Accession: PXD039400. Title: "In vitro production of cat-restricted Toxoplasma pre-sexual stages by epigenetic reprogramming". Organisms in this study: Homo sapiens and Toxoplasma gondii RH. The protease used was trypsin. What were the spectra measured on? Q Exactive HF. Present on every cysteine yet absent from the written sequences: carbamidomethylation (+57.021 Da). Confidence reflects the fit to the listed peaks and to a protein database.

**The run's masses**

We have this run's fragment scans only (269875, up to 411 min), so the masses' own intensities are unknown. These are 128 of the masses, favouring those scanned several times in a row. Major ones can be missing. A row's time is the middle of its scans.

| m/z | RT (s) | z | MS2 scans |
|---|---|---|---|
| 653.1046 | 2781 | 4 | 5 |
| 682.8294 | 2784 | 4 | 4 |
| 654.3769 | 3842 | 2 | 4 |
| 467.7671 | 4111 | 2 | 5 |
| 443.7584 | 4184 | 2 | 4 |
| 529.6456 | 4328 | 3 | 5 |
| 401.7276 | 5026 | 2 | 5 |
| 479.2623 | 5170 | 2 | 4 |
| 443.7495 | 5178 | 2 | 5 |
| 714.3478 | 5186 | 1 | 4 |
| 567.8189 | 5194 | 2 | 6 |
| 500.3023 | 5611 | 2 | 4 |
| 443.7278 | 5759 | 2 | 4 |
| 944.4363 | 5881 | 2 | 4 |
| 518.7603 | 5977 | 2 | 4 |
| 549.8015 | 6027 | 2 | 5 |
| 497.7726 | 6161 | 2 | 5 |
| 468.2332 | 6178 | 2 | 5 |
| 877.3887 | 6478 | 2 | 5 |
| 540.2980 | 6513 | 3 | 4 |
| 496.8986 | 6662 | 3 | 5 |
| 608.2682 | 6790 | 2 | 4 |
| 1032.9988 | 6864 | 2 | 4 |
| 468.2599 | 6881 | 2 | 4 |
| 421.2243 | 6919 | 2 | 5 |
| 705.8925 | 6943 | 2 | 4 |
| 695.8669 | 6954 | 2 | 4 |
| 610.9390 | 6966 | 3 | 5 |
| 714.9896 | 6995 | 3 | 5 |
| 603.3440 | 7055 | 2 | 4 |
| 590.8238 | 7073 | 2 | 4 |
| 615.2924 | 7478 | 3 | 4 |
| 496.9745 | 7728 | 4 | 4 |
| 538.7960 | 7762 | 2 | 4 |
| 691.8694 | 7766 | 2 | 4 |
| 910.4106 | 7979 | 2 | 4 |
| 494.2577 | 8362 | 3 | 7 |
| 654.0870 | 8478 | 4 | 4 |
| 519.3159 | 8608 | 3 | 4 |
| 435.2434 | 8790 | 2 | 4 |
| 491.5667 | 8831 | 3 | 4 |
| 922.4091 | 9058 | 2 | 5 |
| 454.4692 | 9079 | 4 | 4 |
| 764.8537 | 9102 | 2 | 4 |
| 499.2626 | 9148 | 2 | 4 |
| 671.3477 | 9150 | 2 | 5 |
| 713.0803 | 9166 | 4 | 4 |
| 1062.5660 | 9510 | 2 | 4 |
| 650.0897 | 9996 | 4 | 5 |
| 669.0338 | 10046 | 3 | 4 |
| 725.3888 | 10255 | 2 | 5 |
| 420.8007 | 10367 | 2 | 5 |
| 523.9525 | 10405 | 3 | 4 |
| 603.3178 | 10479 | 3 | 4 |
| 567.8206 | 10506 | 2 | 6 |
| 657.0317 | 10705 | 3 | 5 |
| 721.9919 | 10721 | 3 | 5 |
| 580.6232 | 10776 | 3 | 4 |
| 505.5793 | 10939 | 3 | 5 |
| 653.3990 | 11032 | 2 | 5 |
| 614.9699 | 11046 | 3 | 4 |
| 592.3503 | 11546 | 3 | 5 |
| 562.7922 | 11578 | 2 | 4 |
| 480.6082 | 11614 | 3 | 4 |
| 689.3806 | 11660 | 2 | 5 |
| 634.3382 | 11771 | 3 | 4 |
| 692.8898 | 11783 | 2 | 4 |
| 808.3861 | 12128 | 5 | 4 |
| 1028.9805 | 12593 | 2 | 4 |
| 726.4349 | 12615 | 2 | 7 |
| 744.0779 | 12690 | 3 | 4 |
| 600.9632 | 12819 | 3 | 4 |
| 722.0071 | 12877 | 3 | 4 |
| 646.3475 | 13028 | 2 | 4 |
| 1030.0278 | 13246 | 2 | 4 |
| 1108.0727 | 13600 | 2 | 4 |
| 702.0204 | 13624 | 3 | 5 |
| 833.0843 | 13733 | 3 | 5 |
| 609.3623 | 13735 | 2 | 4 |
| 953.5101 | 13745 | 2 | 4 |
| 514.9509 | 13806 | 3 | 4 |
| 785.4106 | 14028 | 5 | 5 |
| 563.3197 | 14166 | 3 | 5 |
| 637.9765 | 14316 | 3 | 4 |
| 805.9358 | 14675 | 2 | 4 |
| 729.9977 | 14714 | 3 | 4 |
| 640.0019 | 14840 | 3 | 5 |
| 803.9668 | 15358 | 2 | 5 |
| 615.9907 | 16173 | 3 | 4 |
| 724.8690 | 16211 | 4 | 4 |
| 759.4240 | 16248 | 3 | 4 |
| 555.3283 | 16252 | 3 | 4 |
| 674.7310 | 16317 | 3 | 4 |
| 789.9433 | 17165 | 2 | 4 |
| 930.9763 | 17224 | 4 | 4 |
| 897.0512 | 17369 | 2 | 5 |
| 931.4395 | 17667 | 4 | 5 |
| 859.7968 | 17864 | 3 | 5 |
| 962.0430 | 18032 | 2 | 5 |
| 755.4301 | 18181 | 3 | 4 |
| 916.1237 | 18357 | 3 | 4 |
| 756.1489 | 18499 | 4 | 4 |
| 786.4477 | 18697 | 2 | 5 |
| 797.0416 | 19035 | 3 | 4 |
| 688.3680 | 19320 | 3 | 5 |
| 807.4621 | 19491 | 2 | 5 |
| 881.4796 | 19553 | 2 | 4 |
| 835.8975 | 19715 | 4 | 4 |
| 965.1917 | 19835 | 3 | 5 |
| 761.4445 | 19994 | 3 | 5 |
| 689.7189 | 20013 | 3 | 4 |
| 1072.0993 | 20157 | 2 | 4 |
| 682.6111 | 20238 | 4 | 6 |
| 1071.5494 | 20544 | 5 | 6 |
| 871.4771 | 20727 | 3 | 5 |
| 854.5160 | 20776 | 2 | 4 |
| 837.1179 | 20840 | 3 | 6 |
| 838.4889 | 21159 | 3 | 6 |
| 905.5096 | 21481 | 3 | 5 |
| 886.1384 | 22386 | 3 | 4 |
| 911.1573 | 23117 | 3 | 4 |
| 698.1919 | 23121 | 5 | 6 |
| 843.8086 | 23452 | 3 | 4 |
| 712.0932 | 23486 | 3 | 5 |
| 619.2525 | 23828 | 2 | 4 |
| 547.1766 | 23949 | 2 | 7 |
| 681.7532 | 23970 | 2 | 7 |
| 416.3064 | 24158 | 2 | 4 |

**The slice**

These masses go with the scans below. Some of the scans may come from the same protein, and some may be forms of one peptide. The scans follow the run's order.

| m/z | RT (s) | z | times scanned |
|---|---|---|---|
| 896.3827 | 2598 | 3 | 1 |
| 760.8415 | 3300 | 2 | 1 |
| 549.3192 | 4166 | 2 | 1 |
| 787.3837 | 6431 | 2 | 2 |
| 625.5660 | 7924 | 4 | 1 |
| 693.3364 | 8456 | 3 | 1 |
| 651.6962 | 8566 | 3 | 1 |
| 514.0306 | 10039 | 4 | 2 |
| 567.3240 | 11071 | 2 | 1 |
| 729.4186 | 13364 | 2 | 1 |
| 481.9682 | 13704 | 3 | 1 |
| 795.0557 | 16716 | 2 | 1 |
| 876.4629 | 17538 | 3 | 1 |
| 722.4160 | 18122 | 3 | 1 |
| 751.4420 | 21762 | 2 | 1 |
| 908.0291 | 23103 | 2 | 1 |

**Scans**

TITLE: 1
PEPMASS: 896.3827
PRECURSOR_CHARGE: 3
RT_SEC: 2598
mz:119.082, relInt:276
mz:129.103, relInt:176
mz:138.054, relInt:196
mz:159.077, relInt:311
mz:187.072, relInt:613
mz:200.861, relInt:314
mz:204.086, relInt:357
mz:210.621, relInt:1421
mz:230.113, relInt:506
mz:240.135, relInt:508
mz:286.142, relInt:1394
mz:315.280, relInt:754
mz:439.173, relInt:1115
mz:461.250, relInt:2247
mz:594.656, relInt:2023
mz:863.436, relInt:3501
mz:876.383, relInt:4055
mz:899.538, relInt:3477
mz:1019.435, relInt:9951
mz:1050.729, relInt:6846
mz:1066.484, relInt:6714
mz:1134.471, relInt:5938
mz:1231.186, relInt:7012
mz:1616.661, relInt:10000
Leading candidate: DAVAEKDEAHQTEEEEENGDTGGAR
ID confidence: very likely, 90%
Source protein: Transcription elongation factor SPT6 (BN1205_092990, B6K9Y2, Toxoplasma gondii)
Peak identities: y5+ 461.25; y9+ 876.38; y11+ 1134.47; b2+ 187.07; b3+ 286.14; b10+ 1066.48; a2+ 159.08

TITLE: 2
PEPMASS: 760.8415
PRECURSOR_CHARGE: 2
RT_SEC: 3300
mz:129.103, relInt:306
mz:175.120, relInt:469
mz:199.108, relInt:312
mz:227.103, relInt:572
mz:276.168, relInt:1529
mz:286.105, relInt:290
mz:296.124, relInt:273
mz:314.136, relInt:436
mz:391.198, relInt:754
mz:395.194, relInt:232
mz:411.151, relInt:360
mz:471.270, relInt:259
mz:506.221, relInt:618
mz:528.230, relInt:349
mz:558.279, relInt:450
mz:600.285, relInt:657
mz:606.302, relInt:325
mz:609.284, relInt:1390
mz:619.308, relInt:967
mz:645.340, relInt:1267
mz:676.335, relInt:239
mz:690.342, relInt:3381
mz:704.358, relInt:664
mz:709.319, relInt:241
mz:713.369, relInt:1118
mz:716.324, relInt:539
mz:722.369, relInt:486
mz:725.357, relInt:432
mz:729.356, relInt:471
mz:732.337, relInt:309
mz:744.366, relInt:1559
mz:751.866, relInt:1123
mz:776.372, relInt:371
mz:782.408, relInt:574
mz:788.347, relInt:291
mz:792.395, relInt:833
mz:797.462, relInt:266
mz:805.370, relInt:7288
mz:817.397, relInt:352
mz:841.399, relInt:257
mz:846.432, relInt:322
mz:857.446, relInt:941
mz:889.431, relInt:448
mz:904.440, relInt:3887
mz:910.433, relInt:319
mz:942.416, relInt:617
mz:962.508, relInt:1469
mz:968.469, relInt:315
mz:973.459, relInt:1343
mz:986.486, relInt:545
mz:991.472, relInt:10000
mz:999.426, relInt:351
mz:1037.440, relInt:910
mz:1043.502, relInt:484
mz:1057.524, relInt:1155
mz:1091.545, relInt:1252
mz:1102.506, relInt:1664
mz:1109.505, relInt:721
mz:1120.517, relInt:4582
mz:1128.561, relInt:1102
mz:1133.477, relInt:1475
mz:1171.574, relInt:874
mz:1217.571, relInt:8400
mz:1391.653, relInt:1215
Leading candidate: TSDPESVDALDDTR
ID confidence: near certain, 99%
Source protein: Transcription elongation factor SPT6 (BN1205_092990, B6K9Y2, Toxoplasma gondii)
Peak identities: y1+ 175.12; y2+ 276.17; y3+ 391.20; y4+ 506.22; y5+ 619.31; y6+ 690.34; y7+ 805.37; y8+ 904.44; y9+ 991.47; y10+ 1120.52; y11+ 1217.57; y11++ 609.28; y7-NH3+ 788.35; y9-H2O+ 973.46; y10-H2O+ 1102.51; y11-H2O++ 600.29; b3-H2O+ 286.11; int PE-CO 199.11; int PE 227.10; int PES-H2O 296.12; int PES 314.14; int PESVD 528.23

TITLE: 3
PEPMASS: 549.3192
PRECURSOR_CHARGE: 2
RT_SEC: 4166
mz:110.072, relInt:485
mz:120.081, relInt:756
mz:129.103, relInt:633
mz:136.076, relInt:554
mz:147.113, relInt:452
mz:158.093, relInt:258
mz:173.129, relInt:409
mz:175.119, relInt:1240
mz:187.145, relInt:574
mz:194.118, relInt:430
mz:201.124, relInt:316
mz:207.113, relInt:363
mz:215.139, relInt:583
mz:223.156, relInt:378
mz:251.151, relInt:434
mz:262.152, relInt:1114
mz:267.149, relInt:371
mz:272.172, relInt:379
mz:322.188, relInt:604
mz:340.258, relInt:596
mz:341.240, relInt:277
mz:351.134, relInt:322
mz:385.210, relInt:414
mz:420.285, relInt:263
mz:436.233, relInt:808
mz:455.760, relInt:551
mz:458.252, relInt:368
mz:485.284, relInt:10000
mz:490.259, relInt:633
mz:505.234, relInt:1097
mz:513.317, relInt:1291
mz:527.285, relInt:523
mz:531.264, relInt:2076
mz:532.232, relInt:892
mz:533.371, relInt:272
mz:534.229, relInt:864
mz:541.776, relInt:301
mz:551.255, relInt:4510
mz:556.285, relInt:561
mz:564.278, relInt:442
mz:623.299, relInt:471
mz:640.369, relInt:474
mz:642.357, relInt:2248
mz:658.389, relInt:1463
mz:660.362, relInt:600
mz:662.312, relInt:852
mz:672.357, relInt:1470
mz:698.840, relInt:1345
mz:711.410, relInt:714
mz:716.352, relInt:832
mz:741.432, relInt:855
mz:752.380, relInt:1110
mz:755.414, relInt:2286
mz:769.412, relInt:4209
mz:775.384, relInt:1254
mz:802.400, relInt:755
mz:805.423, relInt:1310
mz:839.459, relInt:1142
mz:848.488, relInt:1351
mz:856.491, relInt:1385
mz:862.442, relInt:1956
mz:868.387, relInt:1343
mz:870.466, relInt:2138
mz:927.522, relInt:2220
Leading candidate: AVATLEGLPAR
ID confidence: very likely, 90%
Source protein: Uncharacterized protein (BN1205_101570, A0A125YGK2, Toxoplasma gondii)
Peak identities: y1+ 175.12; y5+ 513.32; y8+ 856.49; y9+ 927.52; b7+ 642.36; y1-NH3+ 158.09; y8-NH3+ 839.46; y9-NH3++ 455.76

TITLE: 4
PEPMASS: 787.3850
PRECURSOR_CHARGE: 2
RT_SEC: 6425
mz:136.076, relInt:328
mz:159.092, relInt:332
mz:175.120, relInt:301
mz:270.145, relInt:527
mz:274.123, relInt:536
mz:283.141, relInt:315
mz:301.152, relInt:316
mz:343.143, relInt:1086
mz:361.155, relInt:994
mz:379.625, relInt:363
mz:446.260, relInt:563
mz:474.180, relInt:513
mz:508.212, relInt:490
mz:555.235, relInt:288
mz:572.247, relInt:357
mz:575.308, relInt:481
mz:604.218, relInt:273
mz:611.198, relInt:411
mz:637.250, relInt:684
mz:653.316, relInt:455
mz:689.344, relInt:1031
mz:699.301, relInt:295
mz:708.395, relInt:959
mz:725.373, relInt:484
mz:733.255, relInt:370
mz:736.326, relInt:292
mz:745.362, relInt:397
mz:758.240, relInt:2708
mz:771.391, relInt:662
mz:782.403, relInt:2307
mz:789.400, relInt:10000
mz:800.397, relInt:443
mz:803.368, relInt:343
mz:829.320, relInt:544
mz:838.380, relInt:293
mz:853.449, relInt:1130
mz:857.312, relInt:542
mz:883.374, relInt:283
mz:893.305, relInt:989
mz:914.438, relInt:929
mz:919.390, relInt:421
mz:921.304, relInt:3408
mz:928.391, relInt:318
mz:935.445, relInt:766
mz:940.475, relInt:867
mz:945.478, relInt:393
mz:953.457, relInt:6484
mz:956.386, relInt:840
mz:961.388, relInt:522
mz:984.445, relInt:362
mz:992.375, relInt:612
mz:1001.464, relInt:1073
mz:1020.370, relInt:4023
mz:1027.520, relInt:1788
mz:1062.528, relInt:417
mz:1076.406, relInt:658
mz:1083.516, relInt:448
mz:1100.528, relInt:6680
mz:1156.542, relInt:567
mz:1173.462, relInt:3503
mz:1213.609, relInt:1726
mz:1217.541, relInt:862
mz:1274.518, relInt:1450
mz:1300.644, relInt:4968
Leading candidate: LCSLFYTNEEVAK
ID confidence: near certain, 99%
Source protein: Matrin-3 (MATR3, P43243, Homo sapiens)
Peak identities: y4+ 446.26; y5+ 575.31; y6+ 689.34; y8+ 953.46; y9+ 1100.53; y10+ 1213.61; y11+ 1300.64; b2+ 274.12; b3+ 361.16; y8-H2O+ 935.45; y9-NH3+ 1083.52; b3-H2O+ 343.14; int TNEE 474.18; imm(Y) 136.08
Probable second peptide in the scan: NSVTPDMMEEMYK, 2+, precursor 787.83. Ions: b3+ 301.15; y5+ 699.30; y7+ 961.39; y8+ 1076.41; y9+ 1173.46; y10+ 1274.52

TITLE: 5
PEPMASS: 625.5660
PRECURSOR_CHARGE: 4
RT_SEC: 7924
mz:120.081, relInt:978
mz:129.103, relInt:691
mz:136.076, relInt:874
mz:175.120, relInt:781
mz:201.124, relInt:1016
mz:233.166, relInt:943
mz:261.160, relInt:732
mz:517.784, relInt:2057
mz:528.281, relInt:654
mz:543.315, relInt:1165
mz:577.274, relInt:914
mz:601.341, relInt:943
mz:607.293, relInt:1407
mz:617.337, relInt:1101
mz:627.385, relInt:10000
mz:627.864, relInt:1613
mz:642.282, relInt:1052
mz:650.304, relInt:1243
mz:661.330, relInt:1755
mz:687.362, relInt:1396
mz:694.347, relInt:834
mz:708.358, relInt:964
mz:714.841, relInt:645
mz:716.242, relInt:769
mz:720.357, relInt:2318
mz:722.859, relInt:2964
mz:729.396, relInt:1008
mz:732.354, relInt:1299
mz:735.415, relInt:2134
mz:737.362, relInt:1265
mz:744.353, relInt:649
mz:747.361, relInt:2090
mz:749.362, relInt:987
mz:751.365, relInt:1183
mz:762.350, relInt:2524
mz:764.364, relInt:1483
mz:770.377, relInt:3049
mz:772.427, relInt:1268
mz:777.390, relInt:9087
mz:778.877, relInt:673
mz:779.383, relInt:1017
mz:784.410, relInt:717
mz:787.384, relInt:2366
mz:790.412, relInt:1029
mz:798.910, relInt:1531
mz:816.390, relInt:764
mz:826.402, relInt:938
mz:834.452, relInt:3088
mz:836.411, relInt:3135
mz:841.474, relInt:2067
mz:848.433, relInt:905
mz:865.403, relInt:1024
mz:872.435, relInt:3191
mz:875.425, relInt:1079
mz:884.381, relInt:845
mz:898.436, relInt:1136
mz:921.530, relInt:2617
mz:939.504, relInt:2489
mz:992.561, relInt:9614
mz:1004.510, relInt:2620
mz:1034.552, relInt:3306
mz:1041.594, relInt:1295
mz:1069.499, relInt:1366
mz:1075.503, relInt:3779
Leading candidate: EAGAGGLSIAVEGPSKAEITFDDHK
ID confidence: very likely, 90%
Source protein: Filamin-B (FLNB, O75369, Homo sapiens)
Peak identities: y6+ 762.35; y7+ 875.43; y9+ 1075.50; y12++ 694.35; y13++ 722.86; y14++ 787.38; y16++ 872.44; y1-H2O+ 129.10; y14-NH3++ 778.88; imm(F) 120.08; y14-NH3++ isotope 779.38

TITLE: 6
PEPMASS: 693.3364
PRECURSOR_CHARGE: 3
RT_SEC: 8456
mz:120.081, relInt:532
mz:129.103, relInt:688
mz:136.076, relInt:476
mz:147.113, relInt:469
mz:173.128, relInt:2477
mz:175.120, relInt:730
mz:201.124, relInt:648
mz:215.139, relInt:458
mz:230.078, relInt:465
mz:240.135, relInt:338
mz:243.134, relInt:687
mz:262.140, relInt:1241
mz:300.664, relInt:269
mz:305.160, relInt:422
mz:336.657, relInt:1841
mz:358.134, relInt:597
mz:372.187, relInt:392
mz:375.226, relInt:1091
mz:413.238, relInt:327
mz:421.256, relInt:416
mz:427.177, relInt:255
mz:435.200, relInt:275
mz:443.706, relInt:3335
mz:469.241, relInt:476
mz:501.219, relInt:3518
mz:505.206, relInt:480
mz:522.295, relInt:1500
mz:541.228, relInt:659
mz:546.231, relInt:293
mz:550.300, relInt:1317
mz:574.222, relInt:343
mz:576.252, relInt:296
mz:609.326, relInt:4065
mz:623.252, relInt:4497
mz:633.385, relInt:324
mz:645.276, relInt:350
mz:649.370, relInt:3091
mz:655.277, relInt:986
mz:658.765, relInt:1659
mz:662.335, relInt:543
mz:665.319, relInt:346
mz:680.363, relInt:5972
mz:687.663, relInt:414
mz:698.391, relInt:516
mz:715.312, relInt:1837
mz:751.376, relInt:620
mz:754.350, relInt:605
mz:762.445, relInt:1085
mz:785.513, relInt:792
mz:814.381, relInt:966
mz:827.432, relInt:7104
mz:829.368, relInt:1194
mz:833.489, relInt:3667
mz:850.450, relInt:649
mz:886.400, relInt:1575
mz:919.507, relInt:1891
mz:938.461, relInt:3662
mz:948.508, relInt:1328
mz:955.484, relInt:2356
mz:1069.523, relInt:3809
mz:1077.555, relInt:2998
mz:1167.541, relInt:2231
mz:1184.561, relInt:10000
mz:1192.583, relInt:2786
Leading candidate: RRDEDVDDEDAIVEVFR
ID confidence: near certain, 99%
Source protein: Transcription elongation factor SPT6 (BN1205_092990, B6K9Y2, Toxoplasma gondii)
Peak identities: y1+ 175.12; y3+ 421.26; y4+ 550.30; y5+ 649.37; y6+ 762.45; y7+ 833.49; y8+ 948.51; y9+ 1077.56; y10+ 1192.58; b5++ 336.66; b7+ 886.40; b7++ 443.71; b8++ 501.22; b10++ 623.25; b11++ 658.77; b12++ 715.31; b14++ 829.37; y2-NH3+ 305.16; b5-NH3+ 655.28; b6-NH3+ 754.35; p-NH3+++ 687.66; int AIVE 413.24; imm(F) 120.08

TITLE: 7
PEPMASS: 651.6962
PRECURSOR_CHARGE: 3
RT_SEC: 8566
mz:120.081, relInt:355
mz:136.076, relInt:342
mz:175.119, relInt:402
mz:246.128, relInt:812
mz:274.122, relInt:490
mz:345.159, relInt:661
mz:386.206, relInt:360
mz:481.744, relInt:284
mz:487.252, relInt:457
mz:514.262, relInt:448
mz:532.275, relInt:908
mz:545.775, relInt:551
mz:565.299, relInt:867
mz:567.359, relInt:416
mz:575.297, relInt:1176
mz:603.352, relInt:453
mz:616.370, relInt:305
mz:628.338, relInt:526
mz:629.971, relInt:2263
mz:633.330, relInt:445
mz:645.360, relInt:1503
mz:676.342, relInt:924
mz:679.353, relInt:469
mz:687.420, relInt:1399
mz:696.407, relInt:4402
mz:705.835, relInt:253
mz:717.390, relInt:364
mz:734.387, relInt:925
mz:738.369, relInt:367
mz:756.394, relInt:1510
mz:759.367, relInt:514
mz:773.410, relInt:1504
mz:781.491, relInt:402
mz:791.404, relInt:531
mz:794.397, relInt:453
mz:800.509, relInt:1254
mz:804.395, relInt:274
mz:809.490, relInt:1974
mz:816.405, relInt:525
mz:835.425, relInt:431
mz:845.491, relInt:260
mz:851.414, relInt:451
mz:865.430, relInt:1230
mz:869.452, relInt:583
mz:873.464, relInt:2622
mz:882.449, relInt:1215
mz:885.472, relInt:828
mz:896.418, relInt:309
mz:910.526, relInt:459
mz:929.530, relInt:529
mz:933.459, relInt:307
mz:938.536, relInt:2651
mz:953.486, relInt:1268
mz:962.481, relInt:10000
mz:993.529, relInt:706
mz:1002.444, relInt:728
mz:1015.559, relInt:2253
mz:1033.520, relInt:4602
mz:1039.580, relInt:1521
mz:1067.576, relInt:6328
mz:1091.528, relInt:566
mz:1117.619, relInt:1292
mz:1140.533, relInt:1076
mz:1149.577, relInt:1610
Leading candidate: RPLTVELEELQLEQQK
ID confidence: near certain, 99%
Source protein: Transcription elongation factor SPT6 (BN1205_092990, B6K9Y2, Toxoplasma gondii)
Peak identities: y4+ 532.28; y5+ 645.36; y6+ 773.41; b5+ 567.36; b6+ 696.41; b7+ 809.49; b8+ 938.54; b9+ 1067.58; y3-NH3+ 386.21; y4-H2O+ 514.26; y5-NH3+ 628.34; y6-NH3+ 756.39; y12-H2O++ 734.39; b3-H2O++ 175.12; a7+ 781.49; a9+ 1039.58

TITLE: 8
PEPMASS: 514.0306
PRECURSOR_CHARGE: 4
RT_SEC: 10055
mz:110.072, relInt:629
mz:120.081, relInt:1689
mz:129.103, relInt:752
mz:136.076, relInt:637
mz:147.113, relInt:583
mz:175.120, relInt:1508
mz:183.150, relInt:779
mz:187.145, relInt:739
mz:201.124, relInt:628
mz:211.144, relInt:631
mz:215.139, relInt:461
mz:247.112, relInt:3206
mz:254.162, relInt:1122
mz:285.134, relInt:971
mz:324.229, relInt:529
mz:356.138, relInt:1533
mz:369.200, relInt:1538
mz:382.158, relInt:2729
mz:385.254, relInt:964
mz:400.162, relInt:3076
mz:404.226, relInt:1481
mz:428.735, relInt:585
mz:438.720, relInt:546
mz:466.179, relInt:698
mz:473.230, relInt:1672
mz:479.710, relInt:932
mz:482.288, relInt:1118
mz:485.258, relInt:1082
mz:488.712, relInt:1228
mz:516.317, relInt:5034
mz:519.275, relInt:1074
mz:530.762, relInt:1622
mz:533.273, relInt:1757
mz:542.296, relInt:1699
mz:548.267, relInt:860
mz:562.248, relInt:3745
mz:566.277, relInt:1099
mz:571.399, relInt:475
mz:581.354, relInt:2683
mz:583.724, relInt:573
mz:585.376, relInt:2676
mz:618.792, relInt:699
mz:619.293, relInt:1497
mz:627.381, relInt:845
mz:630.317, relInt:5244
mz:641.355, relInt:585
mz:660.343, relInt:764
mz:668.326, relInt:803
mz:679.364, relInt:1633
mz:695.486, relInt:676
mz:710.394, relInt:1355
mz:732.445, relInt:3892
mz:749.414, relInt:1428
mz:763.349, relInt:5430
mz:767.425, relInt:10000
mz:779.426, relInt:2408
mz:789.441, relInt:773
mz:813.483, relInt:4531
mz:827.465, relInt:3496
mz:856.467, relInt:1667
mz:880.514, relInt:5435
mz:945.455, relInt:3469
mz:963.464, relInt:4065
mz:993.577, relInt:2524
Leading candidate: RPHQEDLSPLLGEVLHGR
ID confidence: near certain, 99%
Source protein: Transcription elongation factor SPT6 (BN1205_092990, B6K9Y2, Toxoplasma gondii)
Peak identities: y1+ 175.12; y3+ 369.20; y4+ 482.29; y5+ 581.35; y6+ 710.39; y7+ 767.43; y8+ 880.51; y9+ 993.58; b2+ 254.16; b4+ 519.28; b6+ 763.35; b7++ 438.72; b8+ 963.46; b9++ 530.76; y7-H2O+ 749.41; b5-H2O+ 630.32; b8-H2O+ 945.46; b8-H2O++ 473.23; int PL-CO 183.15; int LS 201.12; int PL 211.14; int PLL 324.23; imm(H) 110.07

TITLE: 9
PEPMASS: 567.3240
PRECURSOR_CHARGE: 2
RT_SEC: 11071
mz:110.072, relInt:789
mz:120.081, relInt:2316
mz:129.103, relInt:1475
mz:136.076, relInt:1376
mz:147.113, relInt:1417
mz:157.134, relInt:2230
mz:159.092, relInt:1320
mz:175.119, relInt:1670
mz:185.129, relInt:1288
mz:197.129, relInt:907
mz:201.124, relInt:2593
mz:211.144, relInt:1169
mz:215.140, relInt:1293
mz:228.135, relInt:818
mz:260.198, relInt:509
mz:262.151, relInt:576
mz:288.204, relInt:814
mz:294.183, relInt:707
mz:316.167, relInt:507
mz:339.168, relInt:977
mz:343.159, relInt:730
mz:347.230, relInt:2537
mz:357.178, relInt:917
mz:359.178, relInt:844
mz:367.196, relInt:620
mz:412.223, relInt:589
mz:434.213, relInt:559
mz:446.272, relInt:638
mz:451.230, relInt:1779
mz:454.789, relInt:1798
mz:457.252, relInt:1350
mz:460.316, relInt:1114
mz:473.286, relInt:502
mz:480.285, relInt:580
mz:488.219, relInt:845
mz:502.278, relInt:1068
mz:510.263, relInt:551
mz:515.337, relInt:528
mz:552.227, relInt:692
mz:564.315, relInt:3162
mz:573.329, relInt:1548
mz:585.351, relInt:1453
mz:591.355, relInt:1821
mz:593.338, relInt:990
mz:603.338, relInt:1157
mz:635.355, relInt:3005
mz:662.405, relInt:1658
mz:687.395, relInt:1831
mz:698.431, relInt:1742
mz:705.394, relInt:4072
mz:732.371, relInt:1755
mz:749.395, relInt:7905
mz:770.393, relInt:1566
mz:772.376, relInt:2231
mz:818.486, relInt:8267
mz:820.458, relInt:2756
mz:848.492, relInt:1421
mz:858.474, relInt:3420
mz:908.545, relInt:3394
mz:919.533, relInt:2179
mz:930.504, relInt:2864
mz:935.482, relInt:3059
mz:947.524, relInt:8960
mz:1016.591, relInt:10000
Leading candidate: no reliable match
Several fragments fit a peptide of similar m/z: ALELNMLSLK, 2+, precursor 566.33. Ions: y1+ 147.11; b2+ 185.13; y2+ 260.20; y3+ 347.23; y4+ 460.32; y5+ 591.36; y6+ 705.39; y7+ 818.49; y8+ 947.52

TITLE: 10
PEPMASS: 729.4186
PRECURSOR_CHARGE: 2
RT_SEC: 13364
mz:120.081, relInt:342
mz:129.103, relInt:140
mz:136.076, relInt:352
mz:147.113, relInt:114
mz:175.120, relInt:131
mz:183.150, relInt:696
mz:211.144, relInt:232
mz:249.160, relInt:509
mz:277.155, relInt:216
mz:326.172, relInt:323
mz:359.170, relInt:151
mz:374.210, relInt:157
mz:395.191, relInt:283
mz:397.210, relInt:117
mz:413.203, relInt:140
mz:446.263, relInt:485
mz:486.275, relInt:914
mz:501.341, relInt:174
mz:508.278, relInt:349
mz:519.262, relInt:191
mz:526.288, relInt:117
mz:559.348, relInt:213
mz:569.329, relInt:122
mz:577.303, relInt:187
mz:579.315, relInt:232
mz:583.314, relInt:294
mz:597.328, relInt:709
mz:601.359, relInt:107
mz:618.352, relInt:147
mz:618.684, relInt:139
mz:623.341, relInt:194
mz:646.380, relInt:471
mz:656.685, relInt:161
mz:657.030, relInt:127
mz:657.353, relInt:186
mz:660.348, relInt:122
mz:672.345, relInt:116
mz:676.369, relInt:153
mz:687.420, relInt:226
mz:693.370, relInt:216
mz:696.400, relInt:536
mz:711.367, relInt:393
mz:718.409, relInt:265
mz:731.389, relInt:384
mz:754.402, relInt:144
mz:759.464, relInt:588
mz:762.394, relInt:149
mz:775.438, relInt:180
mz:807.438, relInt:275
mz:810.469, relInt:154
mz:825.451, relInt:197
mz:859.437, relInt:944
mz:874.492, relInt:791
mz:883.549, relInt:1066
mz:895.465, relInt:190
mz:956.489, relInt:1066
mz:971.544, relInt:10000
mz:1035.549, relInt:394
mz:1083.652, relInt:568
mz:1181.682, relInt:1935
Leading candidate: YLPIPDLSIAVEK
ID confidence: near certain, 99%
Source protein: Transcription elongation factor SPT6 (BN1205_092990, B6K9Y2, Toxoplasma gondii)
Peak identities: y1+ 147.11; y4+ 446.26; y5+ 559.35; y6+ 646.38; y7+ 759.46; y8+ 874.49; y9+ 971.54; y9++ 486.28; y11+ 1181.68; b2+ 277.16; b3+ 374.21; y1-H2O+ 129.10; a2+ 249.16; int LP-CO 183.15; int LP 211.14; int IPD 326.17; int PDLS 413.20; int PDLSI 526.29; int PDLSIA 597.33; int PIPDLS 623.34; imm(Y) 136.08

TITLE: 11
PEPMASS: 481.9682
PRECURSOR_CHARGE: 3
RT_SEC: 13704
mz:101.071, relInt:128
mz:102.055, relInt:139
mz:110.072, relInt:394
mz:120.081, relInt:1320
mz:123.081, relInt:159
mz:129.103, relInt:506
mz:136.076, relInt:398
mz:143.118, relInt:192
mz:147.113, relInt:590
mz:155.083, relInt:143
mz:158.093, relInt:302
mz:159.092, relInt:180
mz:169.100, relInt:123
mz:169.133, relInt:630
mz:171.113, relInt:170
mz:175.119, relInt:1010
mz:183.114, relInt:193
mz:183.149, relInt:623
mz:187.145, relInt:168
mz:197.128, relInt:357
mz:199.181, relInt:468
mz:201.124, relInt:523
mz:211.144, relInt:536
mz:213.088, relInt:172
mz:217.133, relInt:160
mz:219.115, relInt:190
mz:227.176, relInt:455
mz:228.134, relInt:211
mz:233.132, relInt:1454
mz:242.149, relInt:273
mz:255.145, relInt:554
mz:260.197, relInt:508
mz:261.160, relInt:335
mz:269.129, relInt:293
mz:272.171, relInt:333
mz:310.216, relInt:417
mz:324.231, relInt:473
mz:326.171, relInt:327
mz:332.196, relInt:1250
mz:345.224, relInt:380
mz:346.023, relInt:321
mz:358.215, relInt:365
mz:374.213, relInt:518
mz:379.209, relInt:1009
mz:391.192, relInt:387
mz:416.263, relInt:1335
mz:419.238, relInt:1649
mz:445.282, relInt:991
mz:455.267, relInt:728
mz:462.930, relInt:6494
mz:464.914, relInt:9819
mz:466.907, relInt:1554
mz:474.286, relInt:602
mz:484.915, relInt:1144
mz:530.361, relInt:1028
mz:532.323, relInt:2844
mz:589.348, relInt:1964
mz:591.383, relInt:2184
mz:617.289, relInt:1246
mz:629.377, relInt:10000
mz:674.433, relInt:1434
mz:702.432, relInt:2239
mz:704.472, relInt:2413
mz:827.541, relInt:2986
Leading candidate: LQHPLLLPLFPR
ID confidence: near certain, 99%
Source protein: Uncharacterized protein (BN1205_101570, A0A125YGK2, Toxoplasma gondii)
Peak identities: y1+ 175.12; y2+ 272.17; y3+ 419.24; y4+ 532.32; y5+ 629.38; b2+ 242.15; b3+ 379.21; b5+ 589.35; b6+ 702.43; y1-NH3+ 158.09; y2-NH3+ 255.15; a6+ 674.43; int PLL 324.23; int PLF 358.22; int PLFP 455.27; imm(Q) 101.07; imm(H) 110.07; imm(F) 120.08

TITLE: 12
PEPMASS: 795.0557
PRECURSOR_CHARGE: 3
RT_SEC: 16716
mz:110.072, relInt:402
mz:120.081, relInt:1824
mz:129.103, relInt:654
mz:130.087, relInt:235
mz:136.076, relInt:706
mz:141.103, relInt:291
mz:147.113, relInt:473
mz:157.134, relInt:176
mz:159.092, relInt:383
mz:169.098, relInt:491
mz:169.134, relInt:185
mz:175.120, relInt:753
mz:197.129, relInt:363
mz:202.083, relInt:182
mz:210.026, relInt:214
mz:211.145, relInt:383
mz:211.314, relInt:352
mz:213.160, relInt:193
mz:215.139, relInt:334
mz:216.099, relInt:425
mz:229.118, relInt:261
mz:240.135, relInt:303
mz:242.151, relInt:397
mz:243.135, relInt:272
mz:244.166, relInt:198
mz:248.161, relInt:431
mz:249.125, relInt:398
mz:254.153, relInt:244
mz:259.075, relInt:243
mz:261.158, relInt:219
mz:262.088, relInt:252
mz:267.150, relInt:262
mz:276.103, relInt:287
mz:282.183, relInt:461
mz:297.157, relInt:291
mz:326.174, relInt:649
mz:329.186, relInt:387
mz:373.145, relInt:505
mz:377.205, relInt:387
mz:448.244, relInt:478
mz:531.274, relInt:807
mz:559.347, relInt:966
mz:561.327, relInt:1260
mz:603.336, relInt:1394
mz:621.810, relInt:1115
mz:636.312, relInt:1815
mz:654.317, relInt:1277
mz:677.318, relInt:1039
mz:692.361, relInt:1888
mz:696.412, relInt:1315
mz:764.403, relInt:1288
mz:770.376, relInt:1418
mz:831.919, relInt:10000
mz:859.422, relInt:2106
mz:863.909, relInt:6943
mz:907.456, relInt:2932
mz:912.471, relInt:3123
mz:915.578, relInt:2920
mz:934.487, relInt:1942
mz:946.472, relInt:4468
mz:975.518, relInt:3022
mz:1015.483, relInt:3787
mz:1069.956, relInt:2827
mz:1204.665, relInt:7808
Leading candidate: KPALLDDM[Oxidation]DLEAFSQMLAETK isolated at M+1
ID confidence: very likely, 85%
Lower-ranked matches: KP[Oxidation]ALLDDMDLEAFSQMLAETK isolated at M+1 (long shot, 5%)
The site of the modification is ambiguous.
Source protein: Transcription elongation factor SPT6 (BN1205_092990, B6K9Y2, Toxoplasma gondii)
Peak identities (first sequence): y1+ 147.11; y2+ 248.16; y3+ 377.21; y4+ 448.24; y5+ 561.33; y6+ 692.36; y8+ 907.46; b9+ 1015.48; y1-H2O+ 129.10; y1-NH3+ 130.09; b4-NH3++ 197.13; imm(F) 120.08

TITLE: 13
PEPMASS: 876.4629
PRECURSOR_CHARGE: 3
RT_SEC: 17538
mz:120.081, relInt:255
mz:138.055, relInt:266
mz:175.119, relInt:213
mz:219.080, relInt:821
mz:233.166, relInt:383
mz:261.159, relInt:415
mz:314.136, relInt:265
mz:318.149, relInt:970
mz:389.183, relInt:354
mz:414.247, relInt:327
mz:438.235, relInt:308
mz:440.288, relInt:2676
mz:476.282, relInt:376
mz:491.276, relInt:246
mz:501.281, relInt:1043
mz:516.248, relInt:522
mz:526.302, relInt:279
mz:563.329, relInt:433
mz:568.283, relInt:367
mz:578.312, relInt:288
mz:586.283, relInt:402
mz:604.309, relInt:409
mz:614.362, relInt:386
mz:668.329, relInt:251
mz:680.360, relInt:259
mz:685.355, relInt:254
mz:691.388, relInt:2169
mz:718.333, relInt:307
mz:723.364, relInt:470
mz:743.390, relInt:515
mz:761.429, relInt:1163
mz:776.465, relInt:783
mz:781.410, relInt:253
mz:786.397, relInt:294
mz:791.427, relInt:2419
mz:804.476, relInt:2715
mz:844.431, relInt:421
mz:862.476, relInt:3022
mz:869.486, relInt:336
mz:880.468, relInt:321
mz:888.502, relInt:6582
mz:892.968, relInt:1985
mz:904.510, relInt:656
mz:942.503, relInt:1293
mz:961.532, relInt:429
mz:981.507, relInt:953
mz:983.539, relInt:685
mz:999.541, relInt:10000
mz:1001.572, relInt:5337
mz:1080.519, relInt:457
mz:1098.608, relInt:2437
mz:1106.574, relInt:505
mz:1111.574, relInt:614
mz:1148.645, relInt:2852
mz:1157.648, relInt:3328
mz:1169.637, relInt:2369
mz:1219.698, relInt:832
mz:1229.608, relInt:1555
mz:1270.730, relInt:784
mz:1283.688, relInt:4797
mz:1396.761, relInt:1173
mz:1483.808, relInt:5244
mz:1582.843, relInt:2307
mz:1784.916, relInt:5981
Leading candidate: AM[Oxidation]VAQNLVSDVSLNAVHTFLSPAAR
ID confidence: near certain, 99%
Source protein: Transcription elongation factor SPT6 (BN1205_092990, B6K9Y2, Toxoplasma gondii)
Peak identities: y1+ 175.12; y4+ 414.25; y5+ 501.28; y6+ 614.36; y7+ 761.43; y8+ 862.48; y9+ 999.54; y10+ 1098.61; y11+ 1169.64; y12+ 1283.69; y13+ 1396.76; y14+ 1483.81; y17+ 1784.92; y17++ 892.97; y18++ 942.50; b2+ 219.08; b3+ 318.15; b4+ 389.18; y9-H2O++ 491.28; y21-NH3++ 1111.57; b10-CH4SO+ 981.51; int FL-CO 233.17; int FL 261.16; imm(F) 120.08

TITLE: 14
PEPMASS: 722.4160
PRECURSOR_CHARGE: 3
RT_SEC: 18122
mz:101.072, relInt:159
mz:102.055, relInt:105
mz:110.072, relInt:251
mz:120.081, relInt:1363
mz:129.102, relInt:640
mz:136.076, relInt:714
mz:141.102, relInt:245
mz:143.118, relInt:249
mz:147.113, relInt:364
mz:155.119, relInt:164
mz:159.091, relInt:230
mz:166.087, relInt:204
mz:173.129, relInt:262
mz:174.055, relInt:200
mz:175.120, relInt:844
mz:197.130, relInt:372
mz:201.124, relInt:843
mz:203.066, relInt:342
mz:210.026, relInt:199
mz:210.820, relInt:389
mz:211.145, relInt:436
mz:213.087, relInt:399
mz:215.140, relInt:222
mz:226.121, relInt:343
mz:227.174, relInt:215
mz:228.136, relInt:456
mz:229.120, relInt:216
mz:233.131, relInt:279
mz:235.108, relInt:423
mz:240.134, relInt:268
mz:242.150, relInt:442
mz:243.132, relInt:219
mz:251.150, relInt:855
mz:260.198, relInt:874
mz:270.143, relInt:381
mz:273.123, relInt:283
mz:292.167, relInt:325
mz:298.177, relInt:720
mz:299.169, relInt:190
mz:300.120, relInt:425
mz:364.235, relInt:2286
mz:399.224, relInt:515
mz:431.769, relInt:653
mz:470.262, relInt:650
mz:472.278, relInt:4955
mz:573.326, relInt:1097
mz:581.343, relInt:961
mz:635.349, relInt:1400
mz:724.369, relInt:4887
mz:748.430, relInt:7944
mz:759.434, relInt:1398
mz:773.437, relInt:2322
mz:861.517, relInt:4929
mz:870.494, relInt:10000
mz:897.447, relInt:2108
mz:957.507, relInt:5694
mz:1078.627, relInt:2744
Leading candidate: IHLPSSLLFSLSPSLTPDLK
ID confidence: near certain, 99%
Source protein: Uncharacterized protein (BN1205_101570, A0A125YGK2, Toxoplasma gondii)
Peak identities: y1+ 147.11; y2+ 260.20; y4+ 472.28; y5+ 573.33; y7+ 773.44; y8+ 870.49; y9+ 957.51; b2+ 251.15; b3+ 364.24; b6+ 635.35; b7+ 748.43; b8+ 861.52; y1-H2O+ 129.10; y9-H2O++ 470.26; int SL-CO 173.13; int LT-H2O 197.13; int SL 201.12; int LP 211.15; int PD 213.09; int LT 215.14; int LL 227.17; int DL 229.12; int FS 235.11; int LPS 298.18; int PSLT 399.22; imm(H) 110.07; imm(F) 120.08

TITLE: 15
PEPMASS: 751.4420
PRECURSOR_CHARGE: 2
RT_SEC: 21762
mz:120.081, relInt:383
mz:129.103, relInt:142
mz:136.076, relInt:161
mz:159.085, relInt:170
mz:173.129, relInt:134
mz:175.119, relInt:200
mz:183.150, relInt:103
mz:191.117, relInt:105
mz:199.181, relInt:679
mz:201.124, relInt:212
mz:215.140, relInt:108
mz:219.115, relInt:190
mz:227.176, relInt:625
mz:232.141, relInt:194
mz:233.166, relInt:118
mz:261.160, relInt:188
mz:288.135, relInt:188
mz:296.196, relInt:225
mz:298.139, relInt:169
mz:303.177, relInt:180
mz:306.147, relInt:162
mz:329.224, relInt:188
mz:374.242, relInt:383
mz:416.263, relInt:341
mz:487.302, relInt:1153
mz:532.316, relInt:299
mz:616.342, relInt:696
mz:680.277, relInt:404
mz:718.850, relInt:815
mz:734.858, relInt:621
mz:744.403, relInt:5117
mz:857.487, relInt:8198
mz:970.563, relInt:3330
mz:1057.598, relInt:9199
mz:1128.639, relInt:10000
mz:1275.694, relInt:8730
Leading candidate: LLFASLLQEALAGR
ID confidence: near certain, 99%
Source protein: Uncharacterized protein (BN1205_101570, A0A125YGK2, Toxoplasma gondii)
Peak identities: y1+ 175.12; y2+ 232.14; y3+ 303.18; y4+ 416.26; y5+ 487.30; y6+ 616.34; y7+ 744.40; y8+ 857.49; y9+ 970.56; y10+ 1057.60; y11+ 1128.64; y12+ 1275.69; b2+ 227.18; b3+ 374.24; b5+ 532.32; a2+ 199.18; int SL-CO 173.13; int FA-CO 191.12; int SL 201.12; int FA 219.12; int LF-CO 233.17; int LF 261.16; int FAS-H2O 288.14; int FAS 306.15; imm(F) 120.08

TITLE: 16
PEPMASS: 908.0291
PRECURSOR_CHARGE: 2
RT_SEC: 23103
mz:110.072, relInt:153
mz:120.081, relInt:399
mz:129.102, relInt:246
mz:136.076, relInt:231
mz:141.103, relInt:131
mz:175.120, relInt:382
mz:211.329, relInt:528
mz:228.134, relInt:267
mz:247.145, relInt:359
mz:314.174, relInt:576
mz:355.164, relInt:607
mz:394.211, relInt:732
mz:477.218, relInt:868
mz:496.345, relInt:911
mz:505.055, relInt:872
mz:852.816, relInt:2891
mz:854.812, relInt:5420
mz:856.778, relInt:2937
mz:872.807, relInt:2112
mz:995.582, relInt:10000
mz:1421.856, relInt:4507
Leading candidate: FVFLAELPSLLEALPR
ID confidence: very likely, 90%
Source protein: Uncharacterized protein (BN1205_101570, A0A125YGK2, Toxoplasma gondii)
Peak identities: y1+ 175.12; y9+ 995.58; y13+ 1421.86; b2+ 247.15; b3+ 394.21; int LAE 314.17; imm(F) 120.08

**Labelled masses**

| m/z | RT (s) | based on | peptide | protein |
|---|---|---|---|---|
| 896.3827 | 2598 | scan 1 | DAVAEKDEAHQTEEEEENGDTGGAR | Transcription elongation factor SPT6 (B6K9Y2) |
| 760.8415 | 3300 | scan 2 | TSDPESVDALDDTR | Transcription elongation factor SPT6 (B6K9Y2) |
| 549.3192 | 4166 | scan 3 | AVATLEGLPAR | Uncharacterized protein (A0A125YGK2) |
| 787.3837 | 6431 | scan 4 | LCSLFYTNEEVAK | MATR3 |
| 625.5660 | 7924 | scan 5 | EAGAGGLSIAVEGPSKAEITFDDHK | FLNB |
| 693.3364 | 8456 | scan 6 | RRDEDVDDEDAIVEVFR | Transcription elongation factor SPT6 (B6K9Y2) |
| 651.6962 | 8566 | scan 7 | RPLTVELEELQLEQQK | Transcription elongation factor SPT6 (B6K9Y2) |
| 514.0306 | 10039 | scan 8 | RPHQEDLSPLLGEVLHGR | Transcription elongation factor SPT6 (B6K9Y2) |
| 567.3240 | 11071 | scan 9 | no label | - |
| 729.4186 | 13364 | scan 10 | YLPIPDLSIAVEK | Transcription elongation factor SPT6 (B6K9Y2) |
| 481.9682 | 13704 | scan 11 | LQHPLLLPLFPR | Uncharacterized protein (A0A125YGK2) |
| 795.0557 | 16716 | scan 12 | KPALLDDM[Oxidation]DLEAFSQMLAETK isolated at M+1 (site uncertain) | Transcription elongation factor SPT6 (B6K9Y2) |
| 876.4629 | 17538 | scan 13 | AM[Oxidation]VAQNLVSDVSLNAVHTFLSPAAR | Transcription elongation factor SPT6 (B6K9Y2) |
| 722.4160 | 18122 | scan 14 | IHLPSSLLFSLSPSLTPDLK | Uncharacterized protein (A0A125YGK2) |
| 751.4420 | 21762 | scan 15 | LLFASLLQEALAGR | Uncharacterized protein (A0A125YGK2) |
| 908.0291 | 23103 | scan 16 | FVFLAELPSLLEALPR | Uncharacterized protein (A0A125YGK2) |

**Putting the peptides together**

- Scans 1, 2, 6, 7, 8, 10, 12 and 13: 8 peptides of Transcription elongation factor SPT6 (BN1205_092990, B6K9Y2, Toxoplasma gondii). These scans cover residues 2353-2366, 2382-2444, 2549-2566, 2597-2621, 2629-2644 and 2779-2791 of its 3132 residues.
- Scans 3, 11, 14, 15 and 16: 5 peptides of Uncharacterized protein (BN1205_101570, A0A125YGK2, Toxoplasma gondii). These scans cover residues 250-263, 839-849, 1787-1798, 2750-2765 and 3280-3299 of its 3407 residues.